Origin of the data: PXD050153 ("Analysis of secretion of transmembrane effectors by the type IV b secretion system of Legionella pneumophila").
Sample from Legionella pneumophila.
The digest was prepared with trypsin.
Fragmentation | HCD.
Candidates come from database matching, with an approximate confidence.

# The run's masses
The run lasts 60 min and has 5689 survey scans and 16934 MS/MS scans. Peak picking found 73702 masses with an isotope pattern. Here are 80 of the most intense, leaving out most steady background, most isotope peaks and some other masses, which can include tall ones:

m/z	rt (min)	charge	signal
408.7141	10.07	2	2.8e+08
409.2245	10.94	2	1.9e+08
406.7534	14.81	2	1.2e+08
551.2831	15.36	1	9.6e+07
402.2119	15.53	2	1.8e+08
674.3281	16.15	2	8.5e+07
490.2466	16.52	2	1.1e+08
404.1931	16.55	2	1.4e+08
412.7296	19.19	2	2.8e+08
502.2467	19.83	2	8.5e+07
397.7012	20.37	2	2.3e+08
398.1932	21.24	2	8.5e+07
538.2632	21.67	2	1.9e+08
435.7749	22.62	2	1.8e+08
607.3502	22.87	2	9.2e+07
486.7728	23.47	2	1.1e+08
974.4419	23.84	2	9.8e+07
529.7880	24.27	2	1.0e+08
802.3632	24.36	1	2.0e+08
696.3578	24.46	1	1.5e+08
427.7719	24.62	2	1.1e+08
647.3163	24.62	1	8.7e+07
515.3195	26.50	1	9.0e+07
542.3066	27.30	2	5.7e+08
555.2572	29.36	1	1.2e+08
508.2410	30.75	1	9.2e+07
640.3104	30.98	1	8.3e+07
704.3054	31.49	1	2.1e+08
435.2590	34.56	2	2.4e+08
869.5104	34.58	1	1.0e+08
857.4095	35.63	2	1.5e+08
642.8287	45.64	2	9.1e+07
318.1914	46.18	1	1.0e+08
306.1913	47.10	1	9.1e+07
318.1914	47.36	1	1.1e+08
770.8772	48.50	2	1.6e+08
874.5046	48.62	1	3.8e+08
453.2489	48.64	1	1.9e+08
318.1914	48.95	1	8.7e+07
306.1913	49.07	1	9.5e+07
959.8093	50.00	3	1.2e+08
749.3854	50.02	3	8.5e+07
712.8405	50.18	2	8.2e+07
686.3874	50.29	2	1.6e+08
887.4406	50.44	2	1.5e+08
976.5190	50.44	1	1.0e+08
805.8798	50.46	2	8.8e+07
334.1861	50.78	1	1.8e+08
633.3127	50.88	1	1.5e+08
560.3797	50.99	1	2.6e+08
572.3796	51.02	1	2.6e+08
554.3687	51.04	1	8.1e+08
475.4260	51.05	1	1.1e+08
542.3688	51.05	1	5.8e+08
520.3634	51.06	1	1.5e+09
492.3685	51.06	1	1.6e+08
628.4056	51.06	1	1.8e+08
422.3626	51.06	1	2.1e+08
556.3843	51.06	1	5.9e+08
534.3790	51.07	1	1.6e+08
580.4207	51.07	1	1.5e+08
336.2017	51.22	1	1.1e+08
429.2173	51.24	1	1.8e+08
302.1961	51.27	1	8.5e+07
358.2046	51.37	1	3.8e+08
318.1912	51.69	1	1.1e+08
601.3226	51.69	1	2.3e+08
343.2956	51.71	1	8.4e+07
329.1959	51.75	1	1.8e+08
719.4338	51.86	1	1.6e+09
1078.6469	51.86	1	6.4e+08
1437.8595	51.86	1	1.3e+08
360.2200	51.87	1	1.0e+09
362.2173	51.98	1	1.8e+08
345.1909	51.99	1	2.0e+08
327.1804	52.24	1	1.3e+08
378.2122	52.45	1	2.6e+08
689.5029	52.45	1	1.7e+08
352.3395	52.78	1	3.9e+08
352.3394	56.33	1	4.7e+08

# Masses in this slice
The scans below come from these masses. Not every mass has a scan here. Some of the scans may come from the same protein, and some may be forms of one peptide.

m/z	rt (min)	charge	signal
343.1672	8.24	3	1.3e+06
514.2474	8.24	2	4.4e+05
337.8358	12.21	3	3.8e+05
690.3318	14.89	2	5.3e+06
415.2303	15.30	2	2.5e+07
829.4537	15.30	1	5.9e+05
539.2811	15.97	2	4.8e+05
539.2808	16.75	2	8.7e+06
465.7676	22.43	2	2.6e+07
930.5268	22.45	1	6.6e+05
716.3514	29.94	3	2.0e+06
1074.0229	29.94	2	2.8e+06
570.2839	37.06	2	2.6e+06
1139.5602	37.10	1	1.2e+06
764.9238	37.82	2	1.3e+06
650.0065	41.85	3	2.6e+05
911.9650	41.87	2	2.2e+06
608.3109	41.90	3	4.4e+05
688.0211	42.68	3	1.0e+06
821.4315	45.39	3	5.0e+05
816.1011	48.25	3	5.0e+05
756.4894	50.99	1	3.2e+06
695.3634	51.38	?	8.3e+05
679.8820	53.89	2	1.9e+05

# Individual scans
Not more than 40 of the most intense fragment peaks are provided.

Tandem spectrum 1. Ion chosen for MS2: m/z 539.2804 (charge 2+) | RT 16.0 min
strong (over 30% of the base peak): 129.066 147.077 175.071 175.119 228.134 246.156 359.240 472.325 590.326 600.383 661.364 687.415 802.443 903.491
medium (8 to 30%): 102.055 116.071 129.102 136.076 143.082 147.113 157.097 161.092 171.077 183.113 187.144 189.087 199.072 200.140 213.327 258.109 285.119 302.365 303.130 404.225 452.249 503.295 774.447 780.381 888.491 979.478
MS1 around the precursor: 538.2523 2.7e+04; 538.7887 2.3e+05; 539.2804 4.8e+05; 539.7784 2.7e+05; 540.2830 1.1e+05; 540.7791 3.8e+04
Best hit: SSTDSQLLAR
P(correct): 99%
Fragment annotation:
802.443	y7
687.415	y6
472.325	y4
600.383	y5
359.240	y3
903.491	y8
246.156	y2
175.119	y1
147.077	a2
175.071	b2
258.109	b3-H2O
189.087	ST internal
171.077	ST-H2O internal
161.092	ST-CO internal
452.249	y8++

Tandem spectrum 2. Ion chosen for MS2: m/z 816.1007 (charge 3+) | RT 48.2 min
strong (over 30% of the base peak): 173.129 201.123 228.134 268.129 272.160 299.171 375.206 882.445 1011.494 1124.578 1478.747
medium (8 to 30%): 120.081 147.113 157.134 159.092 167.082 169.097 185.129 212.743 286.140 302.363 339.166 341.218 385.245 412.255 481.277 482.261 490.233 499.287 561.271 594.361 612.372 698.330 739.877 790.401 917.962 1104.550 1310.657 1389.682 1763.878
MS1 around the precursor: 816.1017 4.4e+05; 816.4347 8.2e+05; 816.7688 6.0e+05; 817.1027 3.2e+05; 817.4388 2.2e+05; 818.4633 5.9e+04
Best hit: TVALNLAPSTPAWLEAIHADPMK
P(correct): 99%
Fragment annotation:
272.160	b3
375.206	y3
201.123	b2
173.129	a2
882.445	y8
299.171	ALN internal
1478.747	y13
228.134	LN internal
268.129	PST-H2O internal
1124.578	y10
1011.494	y9
698.330	y6
739.877	y13++
185.129	AL internal
482.261	b5-NH3
1310.657	y11
917.962	y17++
481.277	b5-H2O
157.134	AL-CO internal
1763.878	y16
169.097	AP internal
286.140	PST internal
159.092	immonium W
612.372	b6
490.233	y4
341.218	LNL internal
594.361	b6-H2O
412.255	ALNL internal
147.113	y1
790.401	y14++
385.245	b4
499.287	b5
561.271	y5

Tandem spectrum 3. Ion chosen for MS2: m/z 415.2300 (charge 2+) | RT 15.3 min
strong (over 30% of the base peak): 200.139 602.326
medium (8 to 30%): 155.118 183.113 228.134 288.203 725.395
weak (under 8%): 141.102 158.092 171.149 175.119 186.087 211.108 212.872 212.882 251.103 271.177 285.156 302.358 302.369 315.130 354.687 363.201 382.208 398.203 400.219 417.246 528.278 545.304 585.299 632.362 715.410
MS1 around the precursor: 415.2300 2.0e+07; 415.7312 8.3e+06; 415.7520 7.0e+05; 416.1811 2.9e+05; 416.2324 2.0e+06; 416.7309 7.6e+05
Best hit: NIGQELR
P(correct): 99%
Fragment annotation:
602.326	y5
200.139	a2
288.203	y2
228.134	b2
175.119	y1
545.304	y4
417.246	y3
585.299	y5-NH3
315.130	GQE internal
715.410	y6
186.087	GQ internal
158.092	y1-NH3
271.177	y2-NH3
211.108	b2-NH3
528.278	y4-NH3
400.219	y3-NH3
285.156	b3

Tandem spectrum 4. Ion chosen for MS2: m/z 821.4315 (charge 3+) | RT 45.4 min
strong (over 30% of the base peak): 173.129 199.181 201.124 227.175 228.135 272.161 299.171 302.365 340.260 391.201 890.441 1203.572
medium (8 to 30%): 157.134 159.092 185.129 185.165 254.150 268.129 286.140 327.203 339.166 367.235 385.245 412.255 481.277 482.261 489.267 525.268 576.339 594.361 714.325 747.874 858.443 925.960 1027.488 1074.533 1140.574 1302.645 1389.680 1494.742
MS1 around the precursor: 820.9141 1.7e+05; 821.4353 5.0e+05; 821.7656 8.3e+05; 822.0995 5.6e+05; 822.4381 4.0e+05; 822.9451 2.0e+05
Against scan 2, the neutral mass is about 15.99 Da heavier. The peaks in common include scan 2's b2, b3 and b4. Moved by the same mass: that scan's y3 to 391.201, y6 to 714.325, y9 to 1027.488, y10 to 1140.574, y13 to 1494.742.
Best hit: TVALNLAPSTPAWLEAIHADPM(ox)K
P(correct): 90%
Fragment annotation:
391.201	y3
272.161	b3
201.124	b2
299.171	ALN internal
173.129	a2
890.441	y16++
228.135	LN internal
268.129	PST-H2O internal
1494.742	y13
482.261	b5-NH3
925.960	y17++
747.874	y13++
714.325	y6
412.255	ALNL internal
1027.488	y9
858.443	y16-CH4SO++
327.203	y3-CH4SO
594.361	b6-H2O
367.235	b4-H2O
1140.574	y10
481.277	b5-H2O
185.129	AL internal
286.140	PST internal
385.245	b4
254.150	b3-H2O
157.134	AL-CO internal
159.092	immonium W

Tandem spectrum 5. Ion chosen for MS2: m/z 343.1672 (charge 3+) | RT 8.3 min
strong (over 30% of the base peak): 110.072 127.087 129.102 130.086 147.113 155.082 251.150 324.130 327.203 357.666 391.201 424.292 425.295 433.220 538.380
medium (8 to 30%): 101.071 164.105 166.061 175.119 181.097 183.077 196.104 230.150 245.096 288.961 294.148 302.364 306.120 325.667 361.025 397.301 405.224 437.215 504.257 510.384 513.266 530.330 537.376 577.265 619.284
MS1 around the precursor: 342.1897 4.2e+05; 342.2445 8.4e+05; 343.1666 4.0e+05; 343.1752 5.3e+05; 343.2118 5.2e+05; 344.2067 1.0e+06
Best hit: EAIHADPM(ox)K
P(correct): 99%
Fragment annotation:
391.201	y3
129.102	y1-H2O
147.113	y1
110.072	immonium H
324.130	HAD internal
327.203	y3-CH4SO
130.086	y1-NH3
433.220	b4-H2O
357.666	y6++
619.284	b6-H2O
437.215	IHAD internal
183.077	b2-H2O
164.105	y3-CH4SO++
577.265	y5
294.148	y2
196.104	y3++
325.667	y6-CH4SO++
513.266	y5-CH4SO
504.257	b5-H2O
230.150	y2-CH4SO

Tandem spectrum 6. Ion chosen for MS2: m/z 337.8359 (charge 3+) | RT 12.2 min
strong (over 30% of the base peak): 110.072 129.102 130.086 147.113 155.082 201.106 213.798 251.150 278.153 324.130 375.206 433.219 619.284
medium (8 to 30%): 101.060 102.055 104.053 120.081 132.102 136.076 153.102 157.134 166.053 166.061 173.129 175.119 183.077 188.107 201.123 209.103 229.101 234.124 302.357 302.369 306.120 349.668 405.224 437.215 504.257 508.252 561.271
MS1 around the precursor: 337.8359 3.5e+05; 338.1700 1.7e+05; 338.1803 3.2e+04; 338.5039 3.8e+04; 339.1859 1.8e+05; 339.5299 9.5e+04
Against scan 5, this peptide measures about 15.99 Da lighter. Recurring here: scan 5's y1. Moved by the same mass, divided by the ion's charge: that scan's y2 to 278.153, y3 to 375.206, y3++ to 188.107, y5 to 561.271, y6++ to 349.668.
Best hit: EAIHADPMK
P(correct): 99%
Fragment annotation:
375.206	y3
110.072	immonium H
147.113	y1
129.102	y1-H2O
130.086	y1-NH3
324.130	HAD internal
433.219	b4-H2O
278.153	y2
201.106	PM-CO internal
619.284	b6-H2O
251.150	IH internal
437.215	IHAD internal
349.668	y6++
229.101	PM internal
209.103	HA internal
504.257	b5-H2O
561.271	y5
183.077	b2-H2O
104.053	immonium M
188.107	y3++
102.055	a1

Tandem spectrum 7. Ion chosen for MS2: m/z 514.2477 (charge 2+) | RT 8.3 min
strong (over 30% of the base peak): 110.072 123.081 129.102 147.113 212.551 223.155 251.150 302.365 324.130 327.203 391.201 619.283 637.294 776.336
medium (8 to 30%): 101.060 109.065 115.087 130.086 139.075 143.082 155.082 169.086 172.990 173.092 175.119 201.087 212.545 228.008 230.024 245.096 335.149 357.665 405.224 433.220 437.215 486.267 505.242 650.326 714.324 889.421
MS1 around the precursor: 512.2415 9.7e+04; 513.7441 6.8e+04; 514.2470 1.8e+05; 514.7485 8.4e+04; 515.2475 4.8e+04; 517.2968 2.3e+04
The same neutral mass as scan 5, in a different charge state and at about the same time. Recurring here: scan 5's y1, y3 and y6++.
Best hit: EAIHADPM(ox)K
P(correct): 98%
Fragment annotation:
391.201	y3
110.072	immonium H
129.102	y1-H2O
619.283	b6-H2O
327.203	y3-CH4SO
637.294	b6
324.130	HAD internal
147.113	y1
201.087	b2
714.324	y6
130.086	y1-NH3
357.665	y6++
650.326	y6-CH4SO
173.092	a2
433.220	b4-H2O
437.215	IHAD internal
505.242	p-H2O++

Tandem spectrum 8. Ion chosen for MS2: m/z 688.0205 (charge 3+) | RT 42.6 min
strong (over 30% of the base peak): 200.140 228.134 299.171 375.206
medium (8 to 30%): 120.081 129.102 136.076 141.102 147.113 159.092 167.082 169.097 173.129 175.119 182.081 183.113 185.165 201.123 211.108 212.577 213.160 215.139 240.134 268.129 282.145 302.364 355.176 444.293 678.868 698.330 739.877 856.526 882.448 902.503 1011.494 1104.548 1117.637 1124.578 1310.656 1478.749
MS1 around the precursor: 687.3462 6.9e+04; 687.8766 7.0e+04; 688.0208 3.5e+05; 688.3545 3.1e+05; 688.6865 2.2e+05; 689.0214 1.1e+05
Compared with scan 2, this peptide measures about 384.24 Da lighter. Recurring here: scan 2's y3, y6, y8, y9, y10, y11, y13 and y13++. Moved by the same mass: that scan's b6 to 228.134 (b2 here).
Best hit: NLAPSTPAWLEAIHADPMK
P(correct): 99%
Fragment annotation:
228.134	b2
200.140	a2
375.206	y3
299.171	b3
882.448	y8
739.877	y13++
211.108	b2-NH3
1478.749	y13
1124.578	y10
1011.494	y9
698.330	y6
282.145	b3-NH3
1310.656	y11
141.102	AP-CO internal
169.097	AP internal
159.092	immonium W
147.113	y1
355.176	PAW internal
129.102	y1-H2O

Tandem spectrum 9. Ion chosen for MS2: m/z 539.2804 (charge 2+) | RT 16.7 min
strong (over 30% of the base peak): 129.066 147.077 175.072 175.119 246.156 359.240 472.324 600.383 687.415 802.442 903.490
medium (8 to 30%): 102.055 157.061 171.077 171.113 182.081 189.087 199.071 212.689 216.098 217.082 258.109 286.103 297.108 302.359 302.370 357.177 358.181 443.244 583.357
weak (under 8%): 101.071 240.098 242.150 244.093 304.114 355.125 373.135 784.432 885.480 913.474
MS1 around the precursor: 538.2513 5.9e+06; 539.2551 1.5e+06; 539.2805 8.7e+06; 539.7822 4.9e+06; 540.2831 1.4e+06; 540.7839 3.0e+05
The same precursor as scan 1. The peaks in common include scan 1's y1, y2, y3, y4, y5, y6, y7 and y8.
Best hit: SSTDSQLLAR
P(correct): 99%
Fragment annotation:
687.415	y6
802.442	y7
903.490	y8
472.324	y4
147.077	a2
359.240	y3
246.156	y2
175.072	b2
600.383	y5
175.119	y1
258.109	b3-H2O
217.082	TD internal
443.244	y8-H2O++
189.087	ST internal
286.103	STD-H2O internal
171.077	ST-H2O internal
157.061	b2-H2O
199.071	TD-H2O internal
583.357	y5-NH3
216.098	SQ internal
242.150	QL internal
101.071	immonium Q
885.480	y8-H2O
784.432	y7-H2O
304.114	STD internal
373.135	b4-H2O

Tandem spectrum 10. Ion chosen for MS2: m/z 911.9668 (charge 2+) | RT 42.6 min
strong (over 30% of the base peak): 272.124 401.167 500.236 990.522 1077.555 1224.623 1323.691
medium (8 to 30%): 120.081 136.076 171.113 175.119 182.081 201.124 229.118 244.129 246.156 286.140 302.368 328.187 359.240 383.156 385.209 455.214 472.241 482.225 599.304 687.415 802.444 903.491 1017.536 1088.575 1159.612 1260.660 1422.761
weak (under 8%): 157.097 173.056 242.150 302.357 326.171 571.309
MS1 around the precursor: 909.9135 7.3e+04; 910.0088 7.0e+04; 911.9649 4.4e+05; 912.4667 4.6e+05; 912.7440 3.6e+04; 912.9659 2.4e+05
Against scan 1, the neutral mass is about 745.37 Da heavier. Recurring here: scan 1's y1, y2, y3, y6, y7 and y8.
Best hit: DGVEVVFSSTDSQLLAR
P(correct): 99%
Fragment annotation:
1224.623	y11
1077.555	y10
401.167	b4
500.236	b5
1323.691	y12
272.124	b3
990.522	y9
687.415	y6
903.491	y8
472.241	a5
229.118	VE internal
599.304	b6
246.156	y2
244.129	a3
175.119	y1
482.225	b5-H2O
383.156	b4-H2O
802.444	y7
359.240	y3
286.140	GVE internal
120.081	immonium F
1422.761	y13
328.187	VEV internal
385.209	GVEV internal
201.124	VE-CO internal
157.097	GV internal
173.056	b2
242.150	QL internal
571.309	a6
Probable second peptide in the scan: TSDM(ox)LTAATQLVQDWK (2+), giving y8 1017.536, y9 1088.575, y10 1159.612, y11 1260.660

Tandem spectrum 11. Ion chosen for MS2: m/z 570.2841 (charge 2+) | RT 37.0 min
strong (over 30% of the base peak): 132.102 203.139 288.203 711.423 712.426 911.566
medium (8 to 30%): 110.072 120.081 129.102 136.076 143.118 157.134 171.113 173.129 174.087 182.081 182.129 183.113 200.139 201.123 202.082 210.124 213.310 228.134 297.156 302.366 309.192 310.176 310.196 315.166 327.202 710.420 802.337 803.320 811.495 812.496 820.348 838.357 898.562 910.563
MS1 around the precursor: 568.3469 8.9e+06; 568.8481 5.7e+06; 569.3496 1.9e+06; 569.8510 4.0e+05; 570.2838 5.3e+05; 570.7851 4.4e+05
Best hit: NSLGSDYTVAL
P(correct): 99%
Fragment annotation:
203.139	y2
132.102	y1
202.082	b2
820.348	b8-H2O
136.076	immonium Y
315.166	b3
174.087	a2
297.156	b3-H2O
838.357	b8

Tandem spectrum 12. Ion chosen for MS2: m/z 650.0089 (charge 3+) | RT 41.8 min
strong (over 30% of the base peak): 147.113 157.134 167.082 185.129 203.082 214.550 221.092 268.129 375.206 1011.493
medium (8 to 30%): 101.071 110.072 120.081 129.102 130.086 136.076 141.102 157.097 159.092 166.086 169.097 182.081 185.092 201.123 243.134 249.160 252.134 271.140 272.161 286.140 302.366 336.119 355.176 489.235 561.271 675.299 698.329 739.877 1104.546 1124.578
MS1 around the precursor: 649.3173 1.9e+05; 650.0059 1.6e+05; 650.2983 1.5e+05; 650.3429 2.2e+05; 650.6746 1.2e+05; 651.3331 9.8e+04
Relative to scan 8, the neutral mass is about 114.03 Da lighter. Recurring here: that scan's y1, y3, y6, y9, y10 and y13++.
Best hit: LAPSTPAWLEAIHADPMK
P(correct): 90%
Fragment annotation:
375.206	y3
268.129	PST-H2O internal
157.134	a2
185.129	b2
147.113	y1
1011.493	y9
698.329	y6
129.102	y1-H2O
739.877	y13++
159.092	immonium W
286.140	PST internal
1124.578	y10
355.176	PAW internal
110.072	immonium H
561.271	y5
130.086	y1-NH3

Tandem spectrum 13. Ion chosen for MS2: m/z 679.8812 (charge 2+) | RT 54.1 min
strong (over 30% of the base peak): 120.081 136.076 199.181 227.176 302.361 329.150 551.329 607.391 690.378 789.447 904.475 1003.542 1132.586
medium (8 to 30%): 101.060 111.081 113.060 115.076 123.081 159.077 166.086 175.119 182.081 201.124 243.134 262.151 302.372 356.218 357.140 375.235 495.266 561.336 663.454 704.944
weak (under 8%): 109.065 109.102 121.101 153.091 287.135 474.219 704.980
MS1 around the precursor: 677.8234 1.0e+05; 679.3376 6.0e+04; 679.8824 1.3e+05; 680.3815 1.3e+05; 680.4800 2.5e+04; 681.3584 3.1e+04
Best hit: LLEVDVESVISR
P(correct): 99%
Fragment annotation:
199.181	a2
904.475	y8
1003.542	y9
1132.586	y10
227.176	b2
690.378	y6
789.447	y7
356.218	b3
561.336	y5
201.124	IS internal
243.134	LE internal
375.235	y3
175.119	y1
262.151	y2

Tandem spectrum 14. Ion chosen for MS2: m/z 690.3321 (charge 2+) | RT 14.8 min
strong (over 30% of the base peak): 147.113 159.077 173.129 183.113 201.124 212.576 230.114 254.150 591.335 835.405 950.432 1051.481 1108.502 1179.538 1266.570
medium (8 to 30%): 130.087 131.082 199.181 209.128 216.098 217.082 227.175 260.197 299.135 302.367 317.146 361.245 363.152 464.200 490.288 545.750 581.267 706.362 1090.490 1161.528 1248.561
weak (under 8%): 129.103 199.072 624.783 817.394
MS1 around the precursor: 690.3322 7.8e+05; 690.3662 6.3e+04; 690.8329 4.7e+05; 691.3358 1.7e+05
Best hit: ISAGTDEDTETIK
P(correct): 99%
Fragment annotation:
1108.502	y10
201.124	b2
950.432	y8
173.129	a2
183.113	b2-H2O
1179.538	y11
1266.570	y12
835.405	y7
254.150	b3-H2O
591.335	y5
230.114	AGT internal
159.077	SA internal
1051.481	y9
147.113	y1
131.082	SA-CO internal
706.362	y6
361.245	y3
1090.490	y10-H2O
1161.528	y11-H2O
1248.561	y12-H2O
581.267	y11-H2O++
545.750	y10-H2O++
317.146	SAGT internal
216.098	SAG internal
260.197	y2
217.082	TD internal
490.288	y4
130.087	y1-NH3
199.072	TD-H2O internal
817.394	y7-H2O
624.783	y12-H2O++
129.103	y1-H2O

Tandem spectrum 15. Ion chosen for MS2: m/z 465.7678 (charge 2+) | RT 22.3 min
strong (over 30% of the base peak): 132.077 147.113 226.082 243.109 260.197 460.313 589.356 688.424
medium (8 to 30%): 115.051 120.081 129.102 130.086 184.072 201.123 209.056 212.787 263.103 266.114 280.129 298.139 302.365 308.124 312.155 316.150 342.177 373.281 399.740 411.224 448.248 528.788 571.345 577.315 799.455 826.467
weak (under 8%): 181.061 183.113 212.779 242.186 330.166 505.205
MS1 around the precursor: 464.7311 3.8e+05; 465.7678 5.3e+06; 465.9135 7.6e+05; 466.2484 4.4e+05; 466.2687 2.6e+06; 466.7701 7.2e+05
Best hit: NQVESILK
P(correct): 99%
Fragment annotation:
688.424	y6
589.356	y5
147.113	y1
243.109	b2
226.082	b2-NH3
260.197	y2
460.313	y4
571.345	y5-H2O
129.102	y1-H2O
130.086	y1-NH3
399.740	y7-H2O++
316.150	VES internal
373.281	y3
312.155	ESI-H2O internal
799.455	y7-NH3
298.139	VES-H2O internal
342.177	b3
201.123	SI internal
183.113	SI-H2O internal
330.166	ESI internal
242.186	y2-H2O

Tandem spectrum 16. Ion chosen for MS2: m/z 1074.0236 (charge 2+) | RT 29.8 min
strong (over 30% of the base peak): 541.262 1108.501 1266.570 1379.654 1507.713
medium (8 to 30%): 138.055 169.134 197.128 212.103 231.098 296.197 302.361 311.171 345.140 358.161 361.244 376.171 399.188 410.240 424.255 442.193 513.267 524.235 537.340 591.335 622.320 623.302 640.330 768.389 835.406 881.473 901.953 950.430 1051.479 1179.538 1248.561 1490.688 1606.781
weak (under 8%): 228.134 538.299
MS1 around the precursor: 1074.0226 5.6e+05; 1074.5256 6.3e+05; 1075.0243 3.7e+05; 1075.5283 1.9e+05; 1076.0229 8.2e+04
Compared with scan 14, this peptide measures about 767.38 Da heavier. Recurring here: scan 14's y3, y5, y7, y8, y9, y10, y11 and y12.
Best hit: TENPVVQISAGTDEDTETIK
P(correct): 99%
Fragment annotation:
1266.570	y12
1108.501	y10
1379.654	y13
541.262	b5
1507.713	y14
345.140	b3
640.330	b6
1490.688	y14-NH3
1179.538	y11
1606.781	y15
231.098	b2
311.171	NPV internal
424.255	PVVQ internal
296.197	PVV internal
197.128	PV internal
591.335	y5
524.235	b5-NH3
169.134	PV-CO internal
881.473	b8
768.389	b7
537.340	PVVQI internal
513.267	a5
623.302	b6-NH3
442.193	b4
901.953	y17++
410.240	NPVV internal
1051.479	y9
212.103	NP internal
835.406	y7
361.244	y3
1248.561	y12-H2O
950.430	y8
622.320	b6-H2O
228.134	VQ internal

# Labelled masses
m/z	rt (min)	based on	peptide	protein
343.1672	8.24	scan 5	EAIHADPM(ox)K	secD
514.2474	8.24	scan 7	EAIHADPM(ox)K	secD
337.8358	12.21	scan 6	EAIHADPMK	secD
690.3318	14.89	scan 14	ISAGTDEDTETIK	secD
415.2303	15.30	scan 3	NIGQELR	secD
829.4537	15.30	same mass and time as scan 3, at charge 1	NIGQELR	secD
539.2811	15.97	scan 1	SSTDSQLLAR	secD
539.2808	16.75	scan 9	SSTDSQLLAR	secD
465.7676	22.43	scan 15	NQVESILK	secD
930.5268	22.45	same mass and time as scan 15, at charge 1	NQVESILK	secD
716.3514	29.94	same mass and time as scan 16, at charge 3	TENPVVQISAGTDEDTETIK	secD
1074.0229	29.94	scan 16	TENPVVQISAGTDEDTETIK	secD
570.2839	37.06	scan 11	NSLGSDYTVAL	secD
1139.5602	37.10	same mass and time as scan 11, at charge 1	NSLGSDYTVAL	secD
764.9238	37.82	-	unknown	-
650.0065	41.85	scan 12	LAPSTPAWLEAIHADPMK	secD
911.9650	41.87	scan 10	DGVEVVFSSTDSQLLAR	secD
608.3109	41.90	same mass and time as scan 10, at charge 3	DGVEVVFSSTDSQLLAR	secD
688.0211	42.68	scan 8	NLAPSTPAWLEAIHADPMK	secD
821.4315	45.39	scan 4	TVALNLAPSTPAWLEAIHADPM(ox)K	secD
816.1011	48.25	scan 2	TVALNLAPSTPAWLEAIHADPMK	secD
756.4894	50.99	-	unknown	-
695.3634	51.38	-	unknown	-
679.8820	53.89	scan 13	LLEVDVESVISR	secD

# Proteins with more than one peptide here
- Scans 1, 2, 3, 4, 5, 6, 7, 8, 9, 10, 11, 12, 13, 14, 15 and 16: 12 peptides of Protein translocase subunit SecD (secD, A0A128WSD9). These scans cover residues 30-57, 71-87, 92-121, 133-144 and 152-158 of its 618 residues.